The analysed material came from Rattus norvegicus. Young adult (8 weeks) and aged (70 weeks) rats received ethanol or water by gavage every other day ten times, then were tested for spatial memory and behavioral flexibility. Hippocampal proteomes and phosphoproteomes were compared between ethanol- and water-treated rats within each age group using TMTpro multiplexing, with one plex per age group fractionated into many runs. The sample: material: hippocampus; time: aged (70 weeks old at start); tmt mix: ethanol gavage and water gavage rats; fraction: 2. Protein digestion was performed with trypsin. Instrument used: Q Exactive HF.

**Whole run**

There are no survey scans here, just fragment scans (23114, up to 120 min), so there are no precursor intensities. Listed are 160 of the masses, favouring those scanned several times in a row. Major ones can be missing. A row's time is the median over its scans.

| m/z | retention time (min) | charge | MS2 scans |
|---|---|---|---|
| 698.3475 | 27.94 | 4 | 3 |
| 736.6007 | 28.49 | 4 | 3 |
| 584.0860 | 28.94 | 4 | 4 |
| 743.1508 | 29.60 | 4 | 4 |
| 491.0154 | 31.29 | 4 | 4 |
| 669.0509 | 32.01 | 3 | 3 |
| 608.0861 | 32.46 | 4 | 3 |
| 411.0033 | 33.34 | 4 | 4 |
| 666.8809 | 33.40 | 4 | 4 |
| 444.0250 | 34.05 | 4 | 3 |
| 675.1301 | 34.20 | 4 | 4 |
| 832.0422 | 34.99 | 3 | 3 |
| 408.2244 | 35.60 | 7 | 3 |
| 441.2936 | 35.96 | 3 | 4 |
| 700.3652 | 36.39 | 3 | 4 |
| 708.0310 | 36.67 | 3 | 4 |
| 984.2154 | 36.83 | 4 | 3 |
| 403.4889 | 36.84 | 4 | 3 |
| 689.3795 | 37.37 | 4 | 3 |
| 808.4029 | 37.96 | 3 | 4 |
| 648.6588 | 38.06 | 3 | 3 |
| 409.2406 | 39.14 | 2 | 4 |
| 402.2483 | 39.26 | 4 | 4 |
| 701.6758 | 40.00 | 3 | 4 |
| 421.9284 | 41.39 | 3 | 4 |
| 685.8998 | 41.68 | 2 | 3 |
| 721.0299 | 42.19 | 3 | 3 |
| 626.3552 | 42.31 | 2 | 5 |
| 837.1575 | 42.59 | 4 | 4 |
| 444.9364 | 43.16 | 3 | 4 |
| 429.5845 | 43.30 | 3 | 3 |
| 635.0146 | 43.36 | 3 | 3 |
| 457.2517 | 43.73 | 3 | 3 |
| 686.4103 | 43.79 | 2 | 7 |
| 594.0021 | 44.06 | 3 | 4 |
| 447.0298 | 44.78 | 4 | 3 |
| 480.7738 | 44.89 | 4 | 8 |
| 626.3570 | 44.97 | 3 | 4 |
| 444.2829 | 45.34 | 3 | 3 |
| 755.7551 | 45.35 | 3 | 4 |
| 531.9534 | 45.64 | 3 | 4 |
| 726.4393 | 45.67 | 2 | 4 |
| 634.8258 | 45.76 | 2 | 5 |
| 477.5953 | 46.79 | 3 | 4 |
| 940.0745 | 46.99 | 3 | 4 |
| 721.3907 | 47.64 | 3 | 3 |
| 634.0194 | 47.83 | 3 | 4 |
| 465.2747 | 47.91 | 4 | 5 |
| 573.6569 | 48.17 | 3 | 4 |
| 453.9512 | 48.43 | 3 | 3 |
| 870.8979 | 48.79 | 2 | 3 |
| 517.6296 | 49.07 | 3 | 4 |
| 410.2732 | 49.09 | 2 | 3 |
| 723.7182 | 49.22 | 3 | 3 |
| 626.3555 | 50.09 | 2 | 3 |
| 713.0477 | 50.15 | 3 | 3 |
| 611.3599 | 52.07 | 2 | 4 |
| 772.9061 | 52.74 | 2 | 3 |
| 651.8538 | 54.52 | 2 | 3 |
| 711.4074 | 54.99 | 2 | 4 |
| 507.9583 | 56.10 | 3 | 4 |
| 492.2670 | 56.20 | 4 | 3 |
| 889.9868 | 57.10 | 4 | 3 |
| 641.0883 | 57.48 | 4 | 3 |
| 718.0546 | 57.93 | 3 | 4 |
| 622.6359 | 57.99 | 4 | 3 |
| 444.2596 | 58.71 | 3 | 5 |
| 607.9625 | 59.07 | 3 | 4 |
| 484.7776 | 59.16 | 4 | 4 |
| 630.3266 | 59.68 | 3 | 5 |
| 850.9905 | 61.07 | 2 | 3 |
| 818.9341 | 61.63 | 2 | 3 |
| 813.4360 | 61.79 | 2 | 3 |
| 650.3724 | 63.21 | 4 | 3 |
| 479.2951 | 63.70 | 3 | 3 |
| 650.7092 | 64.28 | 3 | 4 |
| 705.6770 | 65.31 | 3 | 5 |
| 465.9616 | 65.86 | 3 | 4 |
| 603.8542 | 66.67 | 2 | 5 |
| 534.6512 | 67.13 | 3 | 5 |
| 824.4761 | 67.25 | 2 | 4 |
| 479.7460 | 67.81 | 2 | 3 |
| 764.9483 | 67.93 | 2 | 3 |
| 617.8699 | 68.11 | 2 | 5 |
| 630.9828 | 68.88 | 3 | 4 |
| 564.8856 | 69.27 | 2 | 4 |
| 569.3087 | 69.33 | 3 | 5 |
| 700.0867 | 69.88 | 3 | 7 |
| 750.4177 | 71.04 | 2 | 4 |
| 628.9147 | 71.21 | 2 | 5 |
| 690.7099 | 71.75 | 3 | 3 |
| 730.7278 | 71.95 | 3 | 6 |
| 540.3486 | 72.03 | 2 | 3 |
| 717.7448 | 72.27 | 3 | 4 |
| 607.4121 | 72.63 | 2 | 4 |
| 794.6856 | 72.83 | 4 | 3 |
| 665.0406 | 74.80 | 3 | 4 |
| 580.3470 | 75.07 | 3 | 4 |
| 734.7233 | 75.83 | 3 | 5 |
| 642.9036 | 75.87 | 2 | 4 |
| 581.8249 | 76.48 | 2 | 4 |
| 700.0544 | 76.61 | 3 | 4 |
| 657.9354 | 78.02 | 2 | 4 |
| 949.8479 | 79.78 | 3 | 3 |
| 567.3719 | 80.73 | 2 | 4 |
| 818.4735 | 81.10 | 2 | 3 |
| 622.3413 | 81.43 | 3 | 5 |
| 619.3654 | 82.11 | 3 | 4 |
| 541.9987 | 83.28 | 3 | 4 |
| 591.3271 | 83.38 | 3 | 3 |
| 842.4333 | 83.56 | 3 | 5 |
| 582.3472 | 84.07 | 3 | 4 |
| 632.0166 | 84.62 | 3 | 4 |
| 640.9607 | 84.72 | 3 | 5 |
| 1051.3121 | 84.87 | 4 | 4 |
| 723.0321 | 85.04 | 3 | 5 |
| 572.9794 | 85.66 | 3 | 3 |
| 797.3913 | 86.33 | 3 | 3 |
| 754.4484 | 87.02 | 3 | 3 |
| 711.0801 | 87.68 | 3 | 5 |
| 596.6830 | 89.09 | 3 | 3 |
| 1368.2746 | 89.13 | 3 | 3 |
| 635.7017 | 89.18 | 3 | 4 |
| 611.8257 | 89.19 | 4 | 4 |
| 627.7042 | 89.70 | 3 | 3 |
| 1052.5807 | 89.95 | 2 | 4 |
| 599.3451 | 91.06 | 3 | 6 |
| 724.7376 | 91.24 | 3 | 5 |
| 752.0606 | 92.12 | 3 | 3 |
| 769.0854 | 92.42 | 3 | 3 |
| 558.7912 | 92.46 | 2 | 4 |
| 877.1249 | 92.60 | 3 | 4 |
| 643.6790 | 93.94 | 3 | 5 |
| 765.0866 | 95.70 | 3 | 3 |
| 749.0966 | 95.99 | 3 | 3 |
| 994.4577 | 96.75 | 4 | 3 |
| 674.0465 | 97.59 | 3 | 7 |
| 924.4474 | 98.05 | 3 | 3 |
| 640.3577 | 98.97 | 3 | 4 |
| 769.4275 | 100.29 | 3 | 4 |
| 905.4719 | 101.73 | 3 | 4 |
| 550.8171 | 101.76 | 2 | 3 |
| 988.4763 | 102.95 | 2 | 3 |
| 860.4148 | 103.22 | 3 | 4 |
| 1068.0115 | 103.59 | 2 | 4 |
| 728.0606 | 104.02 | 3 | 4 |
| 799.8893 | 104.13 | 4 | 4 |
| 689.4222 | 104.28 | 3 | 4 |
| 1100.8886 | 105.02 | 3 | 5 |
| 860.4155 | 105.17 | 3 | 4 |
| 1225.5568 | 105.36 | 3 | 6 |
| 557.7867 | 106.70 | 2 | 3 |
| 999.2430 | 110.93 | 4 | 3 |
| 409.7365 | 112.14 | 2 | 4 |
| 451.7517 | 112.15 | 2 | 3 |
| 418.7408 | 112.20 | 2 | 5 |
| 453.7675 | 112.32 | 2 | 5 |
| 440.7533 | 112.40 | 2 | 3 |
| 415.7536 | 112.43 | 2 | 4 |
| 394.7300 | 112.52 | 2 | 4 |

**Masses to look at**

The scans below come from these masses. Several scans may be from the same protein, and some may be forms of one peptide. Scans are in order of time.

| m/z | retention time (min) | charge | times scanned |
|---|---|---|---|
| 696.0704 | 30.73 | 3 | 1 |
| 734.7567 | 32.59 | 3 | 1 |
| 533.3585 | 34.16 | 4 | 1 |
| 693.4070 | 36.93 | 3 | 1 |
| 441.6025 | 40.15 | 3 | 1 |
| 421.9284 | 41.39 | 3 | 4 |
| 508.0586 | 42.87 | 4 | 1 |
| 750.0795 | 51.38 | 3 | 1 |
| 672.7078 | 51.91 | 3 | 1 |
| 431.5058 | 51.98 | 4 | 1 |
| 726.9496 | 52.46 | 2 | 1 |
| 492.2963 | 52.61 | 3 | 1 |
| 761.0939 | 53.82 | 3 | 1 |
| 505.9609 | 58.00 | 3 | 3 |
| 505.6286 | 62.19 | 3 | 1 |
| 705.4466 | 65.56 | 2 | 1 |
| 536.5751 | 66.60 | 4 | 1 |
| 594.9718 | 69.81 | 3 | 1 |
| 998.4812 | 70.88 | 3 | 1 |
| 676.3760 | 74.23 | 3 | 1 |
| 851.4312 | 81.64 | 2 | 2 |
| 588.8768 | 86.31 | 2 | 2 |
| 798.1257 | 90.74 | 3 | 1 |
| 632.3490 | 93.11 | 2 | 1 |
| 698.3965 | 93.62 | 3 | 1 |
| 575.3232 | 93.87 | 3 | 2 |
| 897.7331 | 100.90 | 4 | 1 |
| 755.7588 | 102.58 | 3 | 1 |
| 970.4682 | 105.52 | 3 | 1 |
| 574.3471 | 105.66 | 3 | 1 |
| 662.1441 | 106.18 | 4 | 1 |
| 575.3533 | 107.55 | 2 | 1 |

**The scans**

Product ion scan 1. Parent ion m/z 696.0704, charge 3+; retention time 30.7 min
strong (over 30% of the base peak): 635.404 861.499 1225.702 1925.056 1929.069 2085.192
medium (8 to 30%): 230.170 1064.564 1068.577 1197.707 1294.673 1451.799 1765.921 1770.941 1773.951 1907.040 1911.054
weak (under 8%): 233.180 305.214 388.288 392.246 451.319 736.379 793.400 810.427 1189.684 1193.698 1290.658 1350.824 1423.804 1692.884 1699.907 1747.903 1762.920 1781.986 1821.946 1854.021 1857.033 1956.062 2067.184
Candidate sequences:
1. [+304.2071]-SSQEGK[+304.2071]PEPSK[+304.2071] [very high]
From: Succinate dehydrogenase assembly factor 4, mitochondrial (Sdhaf4, A6JJB3)
Fragment ions:
m/z 451.32: y1
m/z 635.40: y3
m/z 861.50: y5
m/z 1350.82: y7
m/z 392.25: b1
m/z 736.38: b4
m/z 793.40: b5
m/z 1225.70: b6
m/z 1451.80: b8
m/z 1197.71: a6
m/z 1423.80: a8
m/z 305.21: cleaved tag

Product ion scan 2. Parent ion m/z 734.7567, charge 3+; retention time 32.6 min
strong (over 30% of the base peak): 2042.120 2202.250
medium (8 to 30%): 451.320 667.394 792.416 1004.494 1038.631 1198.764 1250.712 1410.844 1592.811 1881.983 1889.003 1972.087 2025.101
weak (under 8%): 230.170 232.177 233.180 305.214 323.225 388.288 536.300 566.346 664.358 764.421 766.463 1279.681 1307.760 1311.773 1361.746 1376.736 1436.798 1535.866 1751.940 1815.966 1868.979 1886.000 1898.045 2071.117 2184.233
Candidate sequences:
1. [+304.2071]-GSSQQPN[+0.9840]K[+304.2071]VTDK[+304.2071] [very high]
From: Diacylglycerol kinase beta (Dgkb, P49621)
Fragment ions:
m/z 451.32: y1
m/z 566.35: y2
m/z 667.39: y3
m/z 766.46: y4
m/z 1198.76: y5
m/z 1410.84: y7
m/z 536.30: b3
m/z 664.36: b4
m/z 792.42: b5
m/z 1004.49: b7
m/z 1436.80: b8
m/z 1535.87: b9
m/z 1751.94: b11
m/z 764.42: a5
m/z 2202.25: prec
m/z 305.21: cleaved tag

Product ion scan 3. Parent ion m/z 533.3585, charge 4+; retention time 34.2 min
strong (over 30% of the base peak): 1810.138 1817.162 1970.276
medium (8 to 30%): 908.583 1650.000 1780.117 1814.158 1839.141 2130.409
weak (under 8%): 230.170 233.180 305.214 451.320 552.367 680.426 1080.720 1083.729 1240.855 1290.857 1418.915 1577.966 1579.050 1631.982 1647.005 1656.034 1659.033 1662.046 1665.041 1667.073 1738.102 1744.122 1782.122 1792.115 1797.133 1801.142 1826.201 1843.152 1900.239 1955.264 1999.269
Candidate sequences:
1. [+304.2071]-AK[+304.2071]K[+304.2071]PIQTK[+304.2071] [high]
From: Formin-like 1 (Fmnl1, A0A8I5ZYX6)
Fragment ions:
m/z 451.32: y1
m/z 552.37: y2
m/z 680.43: y3
m/z 1240.86: b3
m/z 1579.05: b6
m/z 2130.41: prec
m/z 305.21: cleaved tag

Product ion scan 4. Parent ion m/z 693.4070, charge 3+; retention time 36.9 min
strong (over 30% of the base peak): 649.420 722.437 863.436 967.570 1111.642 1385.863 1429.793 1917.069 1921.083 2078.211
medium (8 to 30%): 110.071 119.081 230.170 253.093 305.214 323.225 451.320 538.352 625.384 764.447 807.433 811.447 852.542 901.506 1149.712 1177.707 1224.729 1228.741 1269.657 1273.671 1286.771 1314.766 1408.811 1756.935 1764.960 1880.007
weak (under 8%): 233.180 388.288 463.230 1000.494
Candidate sequences:
1. [+304.2071]-K[+304.2071]DDPLHDPTK[+304.2071] [very high]
From: Shisa family member 9 (Shisa9, A0A8I6ACW8)
Fragment ions:
m/z 451.32: y1
m/z 649.42: y3
m/z 764.45: y4
m/z 901.51: y5
m/z 1111.64: y7
m/z 852.54: b2
m/z 967.57: b3
m/z 1177.71: b5
m/z 1314.77: b6
m/z 1429.79: b7
m/z 1149.71: a5
m/z 1286.77: a6
m/z 2078.21: prec
m/z 253.09: int. HD
m/z 463.23: int. DPLH
m/z 110.07: imm(H)
m/z 305.21: cleaved tag

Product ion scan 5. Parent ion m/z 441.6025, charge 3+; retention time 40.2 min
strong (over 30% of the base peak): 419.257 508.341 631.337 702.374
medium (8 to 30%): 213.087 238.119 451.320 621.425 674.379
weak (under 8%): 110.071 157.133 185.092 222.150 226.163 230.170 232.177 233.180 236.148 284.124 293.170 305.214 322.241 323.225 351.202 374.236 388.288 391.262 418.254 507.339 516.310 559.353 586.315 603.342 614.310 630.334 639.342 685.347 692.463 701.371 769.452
Candidate sequences:
1. [+304.2071]-NPDAIGK[+304.2071] [very high]
From: NADH dehydrogenase [ubiquinone] 1 alpha subcomplex subunit 9, mitochondrial (Ndufa9, Q5BK63) (or a close relative)
Fragment ions:
m/z 451.32: y1
m/z 226.16: y1++
m/z 508.34: y2
m/z 621.43: y3
m/z 692.46: y4
m/z 419.26: b1
m/z 516.31: b2
m/z 631.34: b3
m/z 702.37: b4
m/z 614.31: b3-NH3
m/z 685.35: b4-NH3
m/z 391.26: a1
m/z 603.34: a3
m/z 674.38: a4
m/z 185.09: int. PD-CO
m/z 213.09: int. PD
m/z 284.12: int. PDA
m/z 305.21: cleaved tag

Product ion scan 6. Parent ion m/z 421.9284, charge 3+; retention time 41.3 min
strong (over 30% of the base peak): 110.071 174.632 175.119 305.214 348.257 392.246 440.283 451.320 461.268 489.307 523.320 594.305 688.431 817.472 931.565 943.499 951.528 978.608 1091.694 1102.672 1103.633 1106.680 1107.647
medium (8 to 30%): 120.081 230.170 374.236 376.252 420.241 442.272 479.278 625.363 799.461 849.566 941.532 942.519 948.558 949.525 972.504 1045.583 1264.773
Candidate sequences: no peptide assigned

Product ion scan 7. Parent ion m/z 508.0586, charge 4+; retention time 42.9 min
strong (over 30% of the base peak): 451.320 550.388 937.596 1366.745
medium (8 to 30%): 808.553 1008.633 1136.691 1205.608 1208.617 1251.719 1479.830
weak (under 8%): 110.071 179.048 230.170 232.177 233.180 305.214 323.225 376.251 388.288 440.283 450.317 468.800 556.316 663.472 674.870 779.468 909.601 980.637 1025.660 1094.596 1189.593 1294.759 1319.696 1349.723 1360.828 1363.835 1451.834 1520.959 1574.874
Candidate sequences:
1. [+304.2071]-AK[+304.2071]EAQDDLVK[+304.2071] [very high]
From: Ezrin (Ezr, P31977)
Fragment ions:
m/z 451.32: y1
m/z 550.39: y2
m/z 663.47: y3
m/z 376.25: b1
m/z 808.55: b2
m/z 937.60: b3
m/z 1008.63: b4
m/z 1136.69: b5
m/z 1251.72: b6
m/z 1366.75: b7
m/z 1479.83: b8
m/z 1349.72: b7-NH3
m/z 674.87: b7-H2O++
m/z 909.60: a3
m/z 980.64: a4
m/z 1451.83: a8
m/z 305.21: cleaved tag

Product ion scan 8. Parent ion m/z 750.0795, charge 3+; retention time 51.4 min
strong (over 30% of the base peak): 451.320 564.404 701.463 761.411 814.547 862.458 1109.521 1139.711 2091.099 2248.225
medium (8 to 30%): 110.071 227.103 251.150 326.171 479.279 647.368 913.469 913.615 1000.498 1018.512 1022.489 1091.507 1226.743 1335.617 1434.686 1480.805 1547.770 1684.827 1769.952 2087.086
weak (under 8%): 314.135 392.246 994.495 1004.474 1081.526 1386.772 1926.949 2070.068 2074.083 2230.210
Candidate sequences:
1. [+304.2071]-SSPANTC[+57.0215]SPEVIHLK[+304.2071] [very high]
From: a variant or close relative of Diacylglycerol kinase beta (Dgkb, P49621)
Fragment ions:
m/z 451.32: y1
m/z 564.40: y2
m/z 701.46: y3
m/z 814.55: y4
m/z 913.62: y5
m/z 1139.71: y7
m/z 1226.74: y8
m/z 1386.77: y9
m/z 1769.95: y13
m/z 392.25: b1
m/z 479.28: b2
m/z 647.37: b4
m/z 761.41: b5
m/z 862.46: b6
m/z 1022.49: b7
m/z 1109.52: b8
m/z 1335.62: b10
m/z 1434.69: b11
m/z 1547.77: b12
m/z 1684.83: b13
m/z 1004.47: b7-H2O
m/z 1091.51: b8-H2O
m/z 994.50: a7
m/z 1081.53: a8
m/z 2248.23: prec
m/z 227.10: int. PE
m/z 251.15: int. IH
m/z 314.14: int. SPE
m/z 326.17: int. PEV
m/z 110.07: imm(H)

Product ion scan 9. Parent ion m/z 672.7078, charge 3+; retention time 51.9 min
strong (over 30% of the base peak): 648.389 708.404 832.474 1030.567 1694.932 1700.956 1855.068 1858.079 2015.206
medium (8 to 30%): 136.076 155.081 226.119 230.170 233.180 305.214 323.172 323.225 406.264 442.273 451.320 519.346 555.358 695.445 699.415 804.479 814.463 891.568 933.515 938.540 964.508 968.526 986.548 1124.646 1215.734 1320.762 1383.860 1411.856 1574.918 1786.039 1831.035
Candidate sequences:
1. [+304.2071]-TLEPSPGPPQPC[+57.0215]K[+304.2071] [very high]
From: Phosphoinositide phospholipase C (Plcd3, A0ABK0LMR7)
Fragment ions:
m/z 451.32: y1
m/z 708.40: y3
m/z 933.52: y5
m/z 1030.57: y6
m/z 406.26: b1
m/z 519.35: b2
m/z 648.39: b3
m/z 832.47: b5
m/z 986.55: b7
m/z 814.46: b5-H2O
m/z 804.48: a5
m/z 323.17: int. PPQ
m/z 305.21: cleaved tag

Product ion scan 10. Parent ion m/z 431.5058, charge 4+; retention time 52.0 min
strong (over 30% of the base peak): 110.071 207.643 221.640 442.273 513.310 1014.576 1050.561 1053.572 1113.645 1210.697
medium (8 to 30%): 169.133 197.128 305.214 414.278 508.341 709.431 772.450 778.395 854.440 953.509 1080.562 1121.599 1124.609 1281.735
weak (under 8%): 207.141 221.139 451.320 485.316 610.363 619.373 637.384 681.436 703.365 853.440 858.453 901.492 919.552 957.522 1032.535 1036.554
Candidate sequences:
1. [+304.2071]-HAPVLELEGK[+304.2071] with a sodium ion in place of a proton (+21.982 Da) (unlocalised) [high]
From: Adenylyl cyclase-associated protein 2 (Cap2, P52481)
Fragment ions:
m/z 451.32: y1
m/z 508.34: y2
m/z 772.45: y4
m/z 901.49: y5
m/z 1014.58: y6
m/z 1113.65: y7
m/z 1210.70: y8
m/z 1281.74: y9
m/z 442.27: b1
m/z 221.64: b1++
m/z 513.31: b2
m/z 610.36: b3
m/z 709.43: b4
m/z 414.28: a1
m/z 485.32: a2
m/z 681.44: a4
m/z 169.13: int. PV-CO
m/z 197.13: int. PV
m/z 703.37: int. PVLELE[+21.9819]
m/z 110.07: imm(H)
m/z 305.21: cleaved tag

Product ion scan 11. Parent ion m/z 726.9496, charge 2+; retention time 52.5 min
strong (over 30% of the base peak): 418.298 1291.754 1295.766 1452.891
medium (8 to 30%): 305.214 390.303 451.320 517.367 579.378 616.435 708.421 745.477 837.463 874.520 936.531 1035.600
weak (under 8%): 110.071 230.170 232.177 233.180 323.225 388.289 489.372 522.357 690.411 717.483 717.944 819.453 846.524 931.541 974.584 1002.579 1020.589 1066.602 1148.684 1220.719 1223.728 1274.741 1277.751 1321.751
Candidate sequences:
1. [+304.2071]-IVVEEGAK[+304.2071] [very high]
From: Dihydrolipoamide acetyltransferase component of pyruvate dehydrogenase complex (Pdhx, A0ABK0LDD1)
Fragment ions:
m/z 451.32: y1
m/z 522.36: y2
m/z 579.38: y3
m/z 708.42: y4
m/z 837.46: y5
m/z 936.53: y6
m/z 1035.60: y7
m/z 418.30: b1
m/z 517.37: b2
m/z 616.44: b3
m/z 745.48: b4
m/z 874.52: b5
m/z 931.54: b6
m/z 1002.58: b7
m/z 690.41: y4-H2O
m/z 819.45: y5-H2O
m/z 390.30: a1
m/z 489.37: a2
m/z 717.48: a4
m/z 846.52: a5
m/z 974.58: a7
m/z 717.94: prec-H2O++
m/z 1452.89: prec
m/z 305.21: cleaved tag

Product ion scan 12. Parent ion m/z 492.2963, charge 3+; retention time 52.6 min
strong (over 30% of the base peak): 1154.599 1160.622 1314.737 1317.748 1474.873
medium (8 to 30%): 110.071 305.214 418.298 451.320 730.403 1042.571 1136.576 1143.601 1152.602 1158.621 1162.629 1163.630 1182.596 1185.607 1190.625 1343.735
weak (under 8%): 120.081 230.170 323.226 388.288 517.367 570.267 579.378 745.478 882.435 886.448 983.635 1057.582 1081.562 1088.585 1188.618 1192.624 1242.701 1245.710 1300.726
Candidate sequences:
1. [+304.2071]-IVVEEGAK[+304.2071], carrying a sodium ion in place of a proton (+21.982 Da) at an undetermined site [low]
From: Dihydrolipoamide acetyltransferase component of pyruvate dehydrogenase complex (Pdhx, A0ABK0LDD1), if the peptide is right
Fragment ions:
m/z 451.32: y1
m/z 579.38: y3
m/z 730.40: y4
m/z 1057.58: y7
m/z 418.30: b1
m/z 517.37: b2
m/z 745.48: b4
m/z 1474.87: prec
m/z 305.21: cleaved tag

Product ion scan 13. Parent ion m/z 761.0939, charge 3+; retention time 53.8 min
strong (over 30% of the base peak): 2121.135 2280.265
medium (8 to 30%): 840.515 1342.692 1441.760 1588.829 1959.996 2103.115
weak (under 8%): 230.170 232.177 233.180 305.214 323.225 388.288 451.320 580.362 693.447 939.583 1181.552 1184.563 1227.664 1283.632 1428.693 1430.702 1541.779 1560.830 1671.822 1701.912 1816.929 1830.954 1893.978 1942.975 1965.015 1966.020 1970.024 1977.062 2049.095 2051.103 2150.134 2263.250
Candidate sequences:
1. [+304.2071]-SENC[+57.0215]K[+304.2071]DVFIEK[+304.2071] [very high]
From: Amyloid-beta A4 precursor protein-binding family A member 1 (Apba1, O35430)
Fragment ions:
m/z 451.32: y1
m/z 580.36: y2
m/z 693.45: y3
m/z 840.52: y4
m/z 939.58: y5
m/z 1227.66: b5
m/z 1342.69: b6
m/z 1441.76: b7
m/z 1588.83: b8
m/z 1701.91: b9
m/z 1830.95: b10
m/z 1560.83: a8
m/z 305.21: cleaved tag

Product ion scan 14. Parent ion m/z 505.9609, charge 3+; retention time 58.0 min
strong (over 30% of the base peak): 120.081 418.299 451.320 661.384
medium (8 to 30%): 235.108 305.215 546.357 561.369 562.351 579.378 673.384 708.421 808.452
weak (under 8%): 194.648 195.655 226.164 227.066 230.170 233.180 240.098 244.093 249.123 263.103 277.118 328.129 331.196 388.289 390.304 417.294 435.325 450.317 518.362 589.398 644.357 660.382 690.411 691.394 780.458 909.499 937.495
Candidate sequences:
1. [+304.2071]-LQDFEQK[+304.2071] [very high]
From: Ezrin (Ezr, P31977)
Fragment ions:
m/z 451.32: y1
m/z 226.16: y1++
m/z 579.38: y2
m/z 708.42: y3
m/z 418.30: b1
m/z 546.36: b2
m/z 661.38: b3
m/z 808.45: b4
m/z 937.50: b5
m/z 561.37: y2-H2O
m/z 562.35: y2-NH3
m/z 690.41: y3-H2O
m/z 691.39: y3-NH3
m/z 644.36: b3-NH3
m/z 390.30: a1
m/z 518.36: a2
m/z 780.46: a4
m/z 909.50: a5
m/z 235.11: int. DF-CO
m/z 244.09: int. QD
m/z 249.12: int. FE-CO
m/z 263.10: int. DF
m/z 277.12: int. FE
m/z 120.08: imm(F)
m/z 305.22: cleaved tag

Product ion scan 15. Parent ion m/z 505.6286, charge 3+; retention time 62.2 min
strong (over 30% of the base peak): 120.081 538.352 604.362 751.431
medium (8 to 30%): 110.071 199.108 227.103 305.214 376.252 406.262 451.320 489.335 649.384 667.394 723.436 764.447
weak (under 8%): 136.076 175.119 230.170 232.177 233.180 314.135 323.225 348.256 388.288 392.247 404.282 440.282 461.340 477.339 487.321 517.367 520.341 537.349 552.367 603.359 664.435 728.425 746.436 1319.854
Candidate sequences:
1. [+304.2071]-AIDFPESK[+304.2071] [very high]
From: Prolow-density lipoprotein receptor-related protein 1 (Lrp1, G3V928)
Fragment ions:
m/z 451.32: y1
m/z 538.35: y2
m/z 667.39: y3
m/z 764.45: y4
m/z 376.25: b1
m/z 489.34: b2
m/z 604.36: b3
m/z 751.43: b4
m/z 520.34: y2-H2O
m/z 649.38: y3-H2O
m/z 746.44: y4-H2O
m/z 348.26: a1
m/z 461.34: a2
m/z 723.44: a4
m/z 199.11: int. PE-CO
m/z 227.10: int. PE
m/z 314.14: int. PES
m/z 120.08: imm(F)
m/z 305.21: cleaved tag

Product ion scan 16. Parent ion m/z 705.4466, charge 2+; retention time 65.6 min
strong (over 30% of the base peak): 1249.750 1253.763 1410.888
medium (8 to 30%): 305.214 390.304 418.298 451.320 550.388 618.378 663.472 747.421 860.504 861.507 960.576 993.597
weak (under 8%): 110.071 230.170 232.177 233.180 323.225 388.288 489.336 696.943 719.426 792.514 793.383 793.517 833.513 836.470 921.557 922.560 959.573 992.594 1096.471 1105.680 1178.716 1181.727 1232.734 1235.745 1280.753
Candidate sequences:
1. [+304.2071]-IAEELVK[+304.2071] [very high]
From: Rap1 GTPase-GDP dissociation stimulator 1 (Rap1gds1, A0A0G2K1D2)
Fragment ions:
m/z 451.32: y1
m/z 550.39: y2
m/z 663.47: y3
m/z 792.51: y4
m/z 921.56: y5
m/z 992.59: y6
m/z 418.30: b1
m/z 489.34: b2
m/z 618.38: b3
m/z 747.42: b4
m/z 860.50: b5
m/z 959.57: b6
m/z 390.30: a1
m/z 719.43: a4
m/z 305.21: cleaved tag

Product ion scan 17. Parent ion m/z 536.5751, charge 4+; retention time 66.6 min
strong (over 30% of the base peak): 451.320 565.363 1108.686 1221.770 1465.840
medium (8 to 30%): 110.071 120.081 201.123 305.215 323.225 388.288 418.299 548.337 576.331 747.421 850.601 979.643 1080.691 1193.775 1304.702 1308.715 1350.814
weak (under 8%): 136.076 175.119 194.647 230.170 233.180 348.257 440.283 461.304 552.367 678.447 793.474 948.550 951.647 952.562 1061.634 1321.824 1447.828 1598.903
Candidate sequences:
1. [+304.2071]-IK[+304.2071]EELEDLNK[+304.2071] [very high]
From: Syntaxin-2 (Stx2, P50279)
Fragment ions:
m/z 451.32: y1
m/z 565.36: y2
m/z 678.45: y3
m/z 793.47: y4
m/z 418.30: b1
m/z 850.60: b2
m/z 979.64: b3
m/z 1108.69: b4
m/z 1221.77: b5
m/z 1350.81: b6
m/z 1465.84: b7
m/z 548.34: y2-NH3
m/z 1447.83: b7-H2O
m/z 951.65: a3
m/z 1080.69: a4
m/z 1193.78: a5
m/z 305.22: cleaved tag

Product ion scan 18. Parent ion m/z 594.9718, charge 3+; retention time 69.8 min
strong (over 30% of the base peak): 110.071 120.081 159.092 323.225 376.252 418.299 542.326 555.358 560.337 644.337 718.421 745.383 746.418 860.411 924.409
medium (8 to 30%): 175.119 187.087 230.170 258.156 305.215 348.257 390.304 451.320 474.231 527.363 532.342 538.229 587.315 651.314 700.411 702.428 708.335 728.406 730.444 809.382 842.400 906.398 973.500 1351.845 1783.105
Candidate sequences:
1. [+304.2071]-APSWIDTGLSEM[+15.9949]R [very high]
From: Alpha-crystallin B chain (Cryab, P23928)
Fragment ions:
m/z 175.12: y1
m/z 538.23: y4
m/z 651.31: y5
m/z 708.34: y6
m/z 809.38: y7
m/z 924.41: y8
m/z 376.25: b1
m/z 560.34: b3
m/z 746.42: b4
m/z 258.16: y2-CH4SO
m/z 474.23: y4-CH4SO
m/z 587.32: y5-CH4SO
m/z 644.34: y6-CH4SO
m/z 745.38: y7-CH4SO
m/z 860.41: y8-CH4SO
m/z 906.40: y8-H2O
m/z 973.50: y9-CH4SO
m/z 542.33: b3-H2O
m/z 728.41: b4-H2O
m/z 348.26: a1
m/z 532.34: a3
m/z 718.42: a4
m/z 159.09: imm(W)
m/z 305.22: cleaved tag

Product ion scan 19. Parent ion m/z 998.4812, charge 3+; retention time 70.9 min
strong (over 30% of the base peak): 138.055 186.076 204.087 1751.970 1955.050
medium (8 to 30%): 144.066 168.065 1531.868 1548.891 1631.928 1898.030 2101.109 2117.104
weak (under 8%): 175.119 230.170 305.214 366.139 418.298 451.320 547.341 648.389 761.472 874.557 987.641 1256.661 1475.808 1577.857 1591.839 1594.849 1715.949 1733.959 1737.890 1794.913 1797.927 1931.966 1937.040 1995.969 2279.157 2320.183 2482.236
Candidate sequences:
1. [+304.2071]-IETILLN[+1444.5339]GTDR [high]
From: Prolow-density lipoprotein receptor-related protein 1 (Lrp1, G3V928)
Fragment ions:
m/z 175.12: y1
m/z 418.30: b1
m/z 547.34: b2
m/z 648.39: b3
m/z 761.47: b4
m/z 874.56: b5
m/z 987.64: b6
m/z 138.06: HexNAc fragment
m/z 144.07: HexNAc fragment
m/z 168.07: HexNAc-2H2O
m/z 186.08: HexNAc-H2O
m/z 204.09: HexNAc
m/z 366.14: HexHexNAc
m/z 1548.89: Y0
m/z 1751.97: Y1
m/z 1898.03: Y1+Fuc
m/z 1955.05: Y2
m/z 2101.11: Y2+Fuc
m/z 2117.10: Y3
m/z 2279.16: Y4
m/z 305.21: cleaved tag

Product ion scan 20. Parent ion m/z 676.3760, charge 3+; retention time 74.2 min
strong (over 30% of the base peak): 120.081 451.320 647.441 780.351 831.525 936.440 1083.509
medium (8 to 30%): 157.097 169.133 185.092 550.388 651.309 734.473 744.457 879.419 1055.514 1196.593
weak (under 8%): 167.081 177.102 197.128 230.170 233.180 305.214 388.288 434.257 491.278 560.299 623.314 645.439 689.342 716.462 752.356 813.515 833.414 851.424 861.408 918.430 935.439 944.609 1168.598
Candidate sequences:
1. [+304.2071]-EGC[+57.0215]EVGFIPSPVK[+304.2071] [very high]
From: Voltage-dependent L-type calcium channel subunit beta-1 (Cacnb1, P54283)
Fragment ions:
m/z 451.32: y1
m/z 550.39: y2
m/z 647.44: y3
m/z 734.47: y4
m/z 831.53: y5
m/z 944.61: y6
m/z 434.26: b1
m/z 491.28: b2
m/z 651.31: b3
m/z 780.35: b4
m/z 879.42: b5
m/z 936.44: b6
m/z 1083.51: b7
m/z 1196.59: b8
m/z 716.46: y4-H2O
m/z 813.52: y5-H2O
m/z 861.41: b5-H2O
m/z 918.43: b6-H2O
m/z 623.31: a3
m/z 752.36: a4
m/z 851.42: a5
m/z 1055.51: a7
m/z 1168.60: a8
m/z 157.10: int. VG
m/z 167.08: int. PS-H2O
m/z 169.13: int. PV-CO
m/z 185.09: int. PS
m/z 197.13: int. PV
m/z 120.08: imm(F)
m/z 305.21: cleaved tag

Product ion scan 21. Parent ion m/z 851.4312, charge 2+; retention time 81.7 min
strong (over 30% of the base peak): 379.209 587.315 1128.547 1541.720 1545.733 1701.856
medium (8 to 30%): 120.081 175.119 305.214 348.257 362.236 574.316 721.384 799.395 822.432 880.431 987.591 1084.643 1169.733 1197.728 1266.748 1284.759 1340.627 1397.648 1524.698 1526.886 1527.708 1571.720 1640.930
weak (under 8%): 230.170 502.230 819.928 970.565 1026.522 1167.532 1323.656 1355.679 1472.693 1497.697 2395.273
Candidate sequences:
1. [+304.2071]-GPDFTPAFADFGR [very high]
From: Eukaryotic translation initiation factor 4 gamma, 3 (Eif4g3, A0A8I6A378)
Fragment ions:
m/z 175.12: y1
m/z 379.21: y3
m/z 880.43: y8
m/z 1128.55: y10
m/z 1340.63: y12
m/z 362.24: b1
m/z 574.32: b3
m/z 721.38: b4
m/z 822.43: b5
m/z 1323.66: b10
m/z 1701.86: prec
m/z 502.23: int. PAFAD
m/z 120.08: imm(F)
m/z 305.21: cleaved tag

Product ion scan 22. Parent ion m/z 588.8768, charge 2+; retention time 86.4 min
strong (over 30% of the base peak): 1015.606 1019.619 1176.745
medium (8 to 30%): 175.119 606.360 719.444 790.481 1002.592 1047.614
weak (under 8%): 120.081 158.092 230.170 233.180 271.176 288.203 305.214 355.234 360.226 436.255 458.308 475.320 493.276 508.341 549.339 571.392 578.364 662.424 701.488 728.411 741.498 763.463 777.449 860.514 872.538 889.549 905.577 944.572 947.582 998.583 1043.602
Candidate sequences:
1. [+304.2071]-MGLLAVLR [very high]
From: Phosphoacetylglucosamine mutase (Pgm3, A6I1U8)
Fragment ions:
m/z 175.12: y1
m/z 288.20: y2
m/z 458.31: y4
m/z 571.39: y5
m/z 741.50: y7
m/z 436.26: b1
m/z 493.28: b2
m/z 606.36: b3
m/z 719.44: b4
m/z 790.48: b5
m/z 889.55: b6
m/z 158.09: y1-NH3
m/z 271.18: y2-NH3
m/z 578.36: a3
m/z 1176.75: prec
m/z 305.21: cleaved tag
Probable second peptide in the scan: [+304.2071]-GILLFGPPGTGK[+304.2071] (3+, m/z 589.03): b2 475.32, y2 508.34, b4 701.49, y5 763.46, y6 860.51, b6 905.58

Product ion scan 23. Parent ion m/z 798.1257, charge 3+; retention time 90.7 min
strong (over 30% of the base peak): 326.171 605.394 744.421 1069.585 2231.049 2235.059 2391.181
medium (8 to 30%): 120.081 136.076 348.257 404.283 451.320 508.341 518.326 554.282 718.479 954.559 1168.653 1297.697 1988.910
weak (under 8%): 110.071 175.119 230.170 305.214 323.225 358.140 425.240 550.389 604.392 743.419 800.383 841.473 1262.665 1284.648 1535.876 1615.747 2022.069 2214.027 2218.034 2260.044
Candidate sequences:
1. [+304.2071]-VNPEPLDVEYTLLPGK[+304.2071] [very high]
From: Protocadherin Fat 3 (Fat3, A0A8I6AQQ4)
Fragment ions:
m/z 451.32: y1
m/z 508.34: y2
m/z 605.39: y3
m/z 718.48: y4
m/z 404.28: b1
m/z 518.33: b2
m/z 744.42: b4
m/z 841.47: b5
m/z 954.56: b6
m/z 1069.59: b7
m/z 1168.65: b8
m/z 1297.70: b9
m/z 326.17: int. PLD
m/z 425.24: int. PLDV
m/z 554.28: int. PLDVE
m/z 136.08: imm(Y)
m/z 305.21: cleaved tag

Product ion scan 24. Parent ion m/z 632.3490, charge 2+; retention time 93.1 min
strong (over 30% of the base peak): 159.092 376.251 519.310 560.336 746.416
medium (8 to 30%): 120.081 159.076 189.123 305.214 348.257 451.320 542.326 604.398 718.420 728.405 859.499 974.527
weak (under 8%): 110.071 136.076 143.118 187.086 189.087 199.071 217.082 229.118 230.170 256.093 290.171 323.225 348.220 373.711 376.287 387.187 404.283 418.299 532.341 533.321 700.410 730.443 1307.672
Against scan 18, the neutral mass is about 519.21 Da lighter. The peaks in common include that scan's b1, b3 and b4. Shifted by that mass: that scan's y6 to 189.12 (y2 here), y7 to 290.17 (y3 here).
Candidate sequences:
1. [+304.2071]-APSWIDTGL [very high]
From: Alpha-crystallin B chain (Cryab, P23928)
Fragment ions:
m/z 189.12: y2
m/z 290.17: y3
m/z 376.25: b1
m/z 560.34: b3
m/z 746.42: b4
m/z 859.50: b5
m/z 974.53: b6
m/z 387.19: y4-H2O
m/z 542.33: b3-H2O
m/z 728.41: b4-H2O
m/z 348.26: a1
m/z 532.34: a3
m/z 718.42: a4
m/z 159.08: int. TG
m/z 189.09: int. DT-CO
m/z 199.07: int. DT-H2O
m/z 217.08: int. DT
m/z 229.12: int. ID
m/z 159.09: imm(W)
m/z 305.21: cleaved tag

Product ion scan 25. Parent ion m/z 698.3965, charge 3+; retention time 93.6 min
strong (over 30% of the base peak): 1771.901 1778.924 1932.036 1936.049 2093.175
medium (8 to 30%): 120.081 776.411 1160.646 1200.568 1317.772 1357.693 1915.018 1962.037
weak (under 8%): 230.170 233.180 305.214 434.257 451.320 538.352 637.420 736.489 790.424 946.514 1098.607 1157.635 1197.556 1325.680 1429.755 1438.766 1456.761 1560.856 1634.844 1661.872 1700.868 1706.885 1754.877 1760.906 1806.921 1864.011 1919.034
Candidate sequences:
1. [+304.2071]-EVQDLAFLDVVSK[+304.2071] + a sodium ion in place of a proton (+21.982 Da) (site open) [high]
From: Rap1 GTPase-GDP dissociation stimulator 1 (Rap1gds1, A0A0G2K1D2)
Fragment ions:
m/z 451.32: y1
m/z 538.35: y2
m/z 637.42: y3
m/z 736.49: y4
m/z 1317.77: y9
m/z 1560.86: y11
m/z 434.26: b1
m/z 776.41: b4
m/z 1357.69: b9
m/z 1456.76: b10
m/z 2093.18: prec
m/z 120.08: imm(F)
m/z 305.21: cleaved tag

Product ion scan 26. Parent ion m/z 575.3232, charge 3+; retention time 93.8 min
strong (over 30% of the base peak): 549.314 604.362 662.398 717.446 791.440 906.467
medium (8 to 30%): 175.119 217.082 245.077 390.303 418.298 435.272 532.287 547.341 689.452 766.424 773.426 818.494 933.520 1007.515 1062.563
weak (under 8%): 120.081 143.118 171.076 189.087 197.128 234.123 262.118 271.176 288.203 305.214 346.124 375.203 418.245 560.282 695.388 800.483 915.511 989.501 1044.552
Candidate sequences:
1. [+304.2071]-LEGLTDEINFLR [very high]
From: Keratin, type II cytoskeletal 8 (Krt8, Q10758) (or a close relative)
Fragment ions:
m/z 175.12: y1
m/z 288.20: y2
m/z 435.27: y3
m/z 549.31: y4
m/z 662.40: y5
m/z 791.44: y6
m/z 906.47: y7
m/z 1007.52: y8
m/z 418.30: b1
m/z 547.34: b2
m/z 604.36: b3
m/z 717.45: b4
m/z 818.49: b5
m/z 933.52: b6
m/z 1062.56: b7
m/z 271.18: y2-NH3
m/z 418.25: y3-NH3
m/z 532.29: y4-NH3
m/z 773.43: y6-H2O
m/z 989.50: y8-H2O
m/z 800.48: b5-H2O
m/z 915.51: b6-H2O
m/z 1044.55: b7-H2O
m/z 390.30: a1
m/z 689.45: a4
m/z 189.09: int. TD-CO
m/z 217.08: int. TD
m/z 234.12: int. NF-CO
m/z 245.08: int. DE
m/z 262.12: int. NF
m/z 346.12: int. TDE
m/z 375.20: int. INF
m/z 120.08: imm(F)
m/z 305.21: cleaved tag

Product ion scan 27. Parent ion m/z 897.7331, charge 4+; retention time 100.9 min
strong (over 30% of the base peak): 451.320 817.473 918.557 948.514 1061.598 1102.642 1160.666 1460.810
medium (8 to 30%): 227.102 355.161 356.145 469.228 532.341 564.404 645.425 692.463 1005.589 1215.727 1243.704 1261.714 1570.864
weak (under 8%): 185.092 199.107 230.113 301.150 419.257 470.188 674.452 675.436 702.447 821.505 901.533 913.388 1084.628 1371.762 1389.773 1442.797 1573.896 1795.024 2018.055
Candidate sequences:
1. [+304.2071]-NILGDMLVTQALDSQNPEELPSPEQLK[+304.2071] [very high]
From: Phosphoinositide phospholipase C (Plcd3, A0ABK0LMR7)
Fragment ions:
m/z 451.32: y1
m/z 564.40: y2
m/z 692.46: y3
m/z 821.51: y4
m/z 918.56: y5
m/z 1005.59: y6
m/z 1102.64: y7
m/z 1215.73: y8
m/z 1570.86: y11
m/z 419.26: b1
m/z 532.34: b2
m/z 645.43: b3
m/z 702.45: b4
m/z 817.47: b5
m/z 948.51: b6
m/z 1061.60: b7
m/z 1160.67: b8
m/z 1261.71: b9
m/z 1389.77: b10
m/z 1460.81: b11
m/z 1573.90: b12
m/z 2018.06: b16
m/z 674.45: y3-H2O
m/z 675.44: y3-NH3
m/z 901.53: y5-NH3
m/z 1084.63: y7-H2O
m/z 1243.70: b9-H2O
m/z 1371.76: b10-H2O
m/z 1442.80: b11-H2O
m/z 185.09: int. PS
m/z 199.11: int. PE-CO
m/z 227.10: int. PE
m/z 230.11: int. TQ
m/z 301.15: int. TQA
m/z 355.16: int. PEQ
m/z 356.15: int. PEE
m/z 469.23: int. PEEL
m/z 470.19: int. NPEE

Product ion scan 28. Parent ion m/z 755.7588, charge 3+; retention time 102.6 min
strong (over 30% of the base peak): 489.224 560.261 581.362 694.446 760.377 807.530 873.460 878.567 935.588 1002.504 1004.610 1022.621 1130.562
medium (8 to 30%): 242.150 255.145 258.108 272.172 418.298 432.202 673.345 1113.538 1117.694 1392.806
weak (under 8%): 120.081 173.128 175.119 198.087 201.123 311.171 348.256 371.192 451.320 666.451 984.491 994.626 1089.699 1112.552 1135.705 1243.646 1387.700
Candidate sequences:
1. [+304.2071]-LYLLAGSLQELSLAGC[+57.0215]PR [very high]
From: Distal membrane-arm assembly complex protein 2 (Dmac2, Q5I0I4)
Fragment ions:
m/z 175.12: y1
m/z 272.17: y2
m/z 432.20: y3
m/z 489.22: y4
m/z 560.26: y5
m/z 673.35: y6
m/z 760.38: y7
m/z 873.46: y8
m/z 1002.50: y9
m/z 1130.56: y10
m/z 1243.65: y11
m/z 1387.70: y13
m/z 418.30: b1
m/z 581.36: b2
m/z 694.45: b3
m/z 807.53: b4
m/z 878.57: b5
m/z 935.59: b6
m/z 1022.62: b7
m/z 1135.71: b8
m/z 1392.81: b10
m/z 255.15: y2-NH3
m/z 984.49: y9-H2O
m/z 1112.55: y10-H2O
m/z 1113.54: y10-NH3
m/z 1004.61: b7-H2O
m/z 1117.69: b8-H2O
m/z 666.45: a3
m/z 994.63: a7
m/z 173.13: int. SL-CO
m/z 201.12: int. SL
m/z 242.15: int. LQ
m/z 258.11: int. QE
m/z 371.19: int. LQE

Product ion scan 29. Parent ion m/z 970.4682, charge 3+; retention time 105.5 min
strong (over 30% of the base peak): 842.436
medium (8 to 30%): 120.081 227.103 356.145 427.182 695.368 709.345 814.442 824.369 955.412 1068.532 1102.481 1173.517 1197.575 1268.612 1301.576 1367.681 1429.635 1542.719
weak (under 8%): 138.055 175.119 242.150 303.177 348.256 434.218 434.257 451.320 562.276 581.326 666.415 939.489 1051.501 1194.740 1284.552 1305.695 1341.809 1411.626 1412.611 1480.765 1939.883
Candidate sequences:
1. [+304.2071]-EFNFPEEAVLQQAFMDFQMQR [very high]
From: Protein phosphatase 6, regulatory subunit 1 (Ppp6r1, A0ABK0LTU6)
Fragment ions:
m/z 175.12: y1
m/z 303.18: y2
m/z 434.22: y3
m/z 562.28: y4
m/z 709.35: y5
m/z 824.37: y6
m/z 955.41: y7
m/z 1102.48: y8
m/z 1173.52: y9
m/z 1301.58: y10
m/z 1429.64: y11
m/z 1542.72: y12
m/z 434.26: b1
m/z 581.33: b2
m/z 695.37: b3
m/z 842.44: b4
m/z 939.49: b5
m/z 1068.53: b6
m/z 1197.58: b7
m/z 1268.61: b8
m/z 1367.68: b9
m/z 1480.77: b10
m/z 1284.55: y10-NH3
m/z 1411.63: y11-H2O
m/z 1412.61: y11-NH3
m/z 1051.50: b6-NH3
m/z 814.44: a4
m/z 227.10: int. PE
m/z 242.15: int. LQ
m/z 356.15: int. PEE
m/z 427.18: int. PEEA
m/z 120.08: imm(F)

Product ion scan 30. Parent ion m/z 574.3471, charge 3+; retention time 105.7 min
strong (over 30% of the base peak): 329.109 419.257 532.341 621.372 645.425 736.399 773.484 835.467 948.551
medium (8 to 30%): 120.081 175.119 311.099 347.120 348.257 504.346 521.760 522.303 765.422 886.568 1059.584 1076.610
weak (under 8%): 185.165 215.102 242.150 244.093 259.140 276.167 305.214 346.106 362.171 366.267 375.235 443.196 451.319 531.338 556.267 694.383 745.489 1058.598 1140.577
Candidate sequences:
1. [+304.2071]-NILQLVDVFVTR [very high]
From: CaM kinase-like vesicle-associated protein (Camkv, Q63092)
Fragment ions:
m/z 175.12: y1
m/z 276.17: y2
m/z 375.24: y3
m/z 522.30: y4
m/z 621.37: y5
m/z 736.40: y6
m/z 835.47: y7
m/z 948.55: y8
m/z 1076.61: y9
m/z 419.26: b1
m/z 532.34: b2
m/z 645.43: b3
m/z 773.48: b4
m/z 886.57: b5
m/z 259.14: y2-NH3
m/z 1058.60: y9-H2O
m/z 1059.58: y9-NH3
m/z 504.35: a2
m/z 745.49: a4
m/z 215.10: int. VD
m/z 242.15: int. LQ
m/z 362.17: int. DVF
m/z 120.08: imm(F)
m/z 305.21: cleaved tag

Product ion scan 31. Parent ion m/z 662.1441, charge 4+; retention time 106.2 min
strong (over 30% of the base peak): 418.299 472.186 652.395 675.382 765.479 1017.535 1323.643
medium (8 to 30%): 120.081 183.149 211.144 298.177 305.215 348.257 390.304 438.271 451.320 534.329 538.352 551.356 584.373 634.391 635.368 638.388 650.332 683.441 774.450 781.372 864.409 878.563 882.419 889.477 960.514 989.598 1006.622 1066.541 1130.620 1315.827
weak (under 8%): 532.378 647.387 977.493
Candidate sequences:
1. [+304.2071]-IPC[+57.0215]VDAGLISPLVQLLNSK[+304.2071] [very high]
From: Rap1 GTPase-GDP dissociation stimulator 1 (Rap1gds1, A0A0G2K1D2)
Fragment ions:
m/z 451.32: y1
m/z 538.35: y2
m/z 652.40: y3
m/z 765.48: y4
m/z 878.56: y5
m/z 1006.62: y6
m/z 1315.83: y9
m/z 418.30: b1
m/z 675.38: b3
m/z 774.45: b4
m/z 889.48: b5
m/z 960.51: b6
m/z 1017.54: b7
m/z 1130.62: b8
m/z 634.39: y3-H2O
m/z 635.37: y3-NH3
m/z 989.60: y6-NH3
m/z 390.30: a1
m/z 647.39: a3
m/z 183.15: int. PL-CO
m/z 211.14: int. PL
m/z 298.18: int. ISP
m/z 438.27: int. PLVQ
m/z 472.19: int. PC[+57.0215]VD
m/z 551.36: int. PLVQL
m/z 305.22: cleaved tag

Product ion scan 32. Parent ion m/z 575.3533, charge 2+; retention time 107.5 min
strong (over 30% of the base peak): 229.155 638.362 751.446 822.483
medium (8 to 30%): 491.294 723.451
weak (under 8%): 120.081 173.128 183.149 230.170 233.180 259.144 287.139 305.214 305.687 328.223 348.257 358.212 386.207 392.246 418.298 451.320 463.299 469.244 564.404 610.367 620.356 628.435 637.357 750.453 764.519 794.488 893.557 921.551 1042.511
Candidate sequences:
1. [+304.2071]-WFLAVPL [high]
From: NADH dehydrogenase [ubiquinone] 1 alpha subcomplex subunit 9, mitochondrial (Ndufa9, Q5BK63)
Fragment ions:
m/z 229.16: y2
m/z 328.22: y3
m/z 491.29: b1
m/z 638.36: b2
m/z 751.45: b3
m/z 822.48: b4
m/z 921.55: b5
m/z 620.36: b2-H2O
m/z 463.30: a1
m/z 610.37: a2
m/z 723.45: a3
m/z 794.49: a4
m/z 893.56: a5
m/z 120.08: imm(F)
m/z 305.21: cleaved tag

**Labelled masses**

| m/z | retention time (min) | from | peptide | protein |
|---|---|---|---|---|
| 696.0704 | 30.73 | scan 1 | [+304.2071]-SSQEGK[+304.2071]PEPSK[+304.2071] | Sdhaf4 |
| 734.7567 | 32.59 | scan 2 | [+304.2071]-GSSQQPN[+0.9840]K[+304.2071]VTDK[+304.2071] | Dgkb |
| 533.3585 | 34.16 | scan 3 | [+304.2071]-AK[+304.2071]K[+304.2071]PIQTK[+304.2071] | Fmnl1 |
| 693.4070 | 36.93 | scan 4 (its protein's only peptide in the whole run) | [+304.2071]-K[+304.2071]DDPLHDPTK[+304.2071] | Shisa9 (rests on one peptide) |
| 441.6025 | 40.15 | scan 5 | [+304.2071]-NPDAIGK[+304.2071] | Ndufa9 (or a close relative) |
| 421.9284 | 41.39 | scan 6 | unknown | - |
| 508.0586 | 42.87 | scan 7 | [+304.2071]-AK[+304.2071]EAQDDLVK[+304.2071] | Ezr |
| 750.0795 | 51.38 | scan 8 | [+304.2071]-SSPANTC[+57.0215]SPEVIHLK[+304.2071] | a variant or close relative of Dgkb |
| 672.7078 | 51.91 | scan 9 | [+304.2071]-TLEPSPGPPQPC[+57.0215]K[+304.2071] | Plcd3 |
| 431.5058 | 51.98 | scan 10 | [+304.2071]-HAPVLELEGK[+304.2071], carrying a sodium ion in place of a proton (+21.982 Da) at an undetermined site | Cap2 |
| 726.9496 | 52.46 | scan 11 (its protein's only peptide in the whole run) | [+304.2071]-IVVEEGAK[+304.2071] | Pdhx (rests on one peptide) |
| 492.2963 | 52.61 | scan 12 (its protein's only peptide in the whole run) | [+304.2071]-IVVEEGAK[+304.2071] with a sodium ion in place of a proton (+21.982 Da) (unlocalised) (only a guess) | Pdhx, if the peptide is right (rests on one peptide) |
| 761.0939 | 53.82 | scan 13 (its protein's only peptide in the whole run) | [+304.2071]-SENC[+57.0215]K[+304.2071]DVFIEK[+304.2071] | Apba1 (rests on one peptide) |
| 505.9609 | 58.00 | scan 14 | [+304.2071]-LQDFEQK[+304.2071] | Ezr |
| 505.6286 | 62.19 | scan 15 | [+304.2071]-AIDFPESK[+304.2071] | Lrp1 |
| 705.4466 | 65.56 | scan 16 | [+304.2071]-IAEELVK[+304.2071] | Rap1gds1 |
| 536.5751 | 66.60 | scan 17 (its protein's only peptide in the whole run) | [+304.2071]-IK[+304.2071]EELEDLNK[+304.2071] | Stx2 (rests on one peptide) |
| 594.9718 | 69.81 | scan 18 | [+304.2071]-APSWIDTGLSEM[+15.9949]R | Cryab |
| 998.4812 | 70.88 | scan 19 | [+304.2071]-IETILLN[+1444.5339]GTDR | Lrp1 |
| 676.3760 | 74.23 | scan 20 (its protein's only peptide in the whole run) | [+304.2071]-EGC[+57.0215]EVGFIPSPVK[+304.2071] | Cacnb1 (rests on one peptide) |
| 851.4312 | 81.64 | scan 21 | [+304.2071]-GPDFTPAFADFGR | Eif4g3 |
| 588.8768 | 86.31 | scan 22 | [+304.2071]-MGLLAVLR | Pgm3 |
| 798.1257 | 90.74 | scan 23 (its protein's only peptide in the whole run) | [+304.2071]-VNPEPLDVEYTLLPGK[+304.2071] | Fat3 (rests on one peptide) |
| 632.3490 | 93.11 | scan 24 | [+304.2071]-APSWIDTGL | Cryab |
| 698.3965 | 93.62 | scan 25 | [+304.2071]-EVQDLAFLDVVSK[+304.2071] with a sodium ion in place of a proton (+21.982 Da) (unlocalised) | Rap1gds1 |
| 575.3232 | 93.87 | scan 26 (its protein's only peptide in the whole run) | [+304.2071]-LEGLTDEINFLR | Krt8 (or a close relative) (rests on one peptide) |
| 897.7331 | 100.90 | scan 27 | [+304.2071]-NILGDMLVTQALDSQNPEELPSPEQLK[+304.2071] | Plcd3 |
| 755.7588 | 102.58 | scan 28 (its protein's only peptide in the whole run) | [+304.2071]-LYLLAGSLQELSLAGC[+57.0215]PR | Dmac2 (rests on one peptide) |
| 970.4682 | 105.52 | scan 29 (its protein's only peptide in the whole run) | [+304.2071]-EFNFPEEAVLQQAFMDFQMQR | Ppp6r1 (rests on one peptide) |
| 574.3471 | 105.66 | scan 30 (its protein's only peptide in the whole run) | [+304.2071]-NILQLVDVFVTR | Camkv (rests on one peptide) |
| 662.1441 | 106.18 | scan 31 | [+304.2071]-IPC[+57.0215]VDAGLISPLVQLLNSK[+304.2071] | Rap1gds1 |
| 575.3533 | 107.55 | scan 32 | [+304.2071]-WFLAVPL | Ndufa9 |

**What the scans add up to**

- Scans 2 and 8: 2 peptides of Diacylglycerol kinase beta (Dgkb, P49621) or of its close relatives.
- Scans 5 and 32: 2 peptides of NADH dehydrogenase [ubiquinone] 1 alpha subcomplex subunit 9, mitochondrial (Ndufa9, Q5BK63). These scans cover residues 222-228 and 255-261 of its 377 residues. 1 of the peptides could also come from a close relative.
- Scans 7 and 14: 2 peptides of Ezrin (Ezr, P31977). These scans cover residues 351-357 and 449-458 of its 586 residues.
- Scans 9 and 27: 2 peptides of Phosphoinositide phospholipase C (Plcd3, A0ABK0LMR7). These scans cover residues 444-470 and 538-550 of its 785 residues.
- Scans 15 and 19: 2 peptides of Prolow-density lipoprotein receptor-related protein 1 (Lrp1, G3V928). These scans cover residues 724-734 and 1749-1756 of its 4545 residues.
- Scans 16, 25 and 31: 3 peptides of Rap1 GTPase-GDP dissociation stimulator 1 (Rap1gds1, A0A0G2K1D2). These scans cover residues 83-101, 224-230 and 571-583 of its 607 residues.
- Scans 18 and 24: 2 peptides of Alpha-crystallin B chain (Cryab, P23928). These scans cover residues 57-69 of its 175 residues.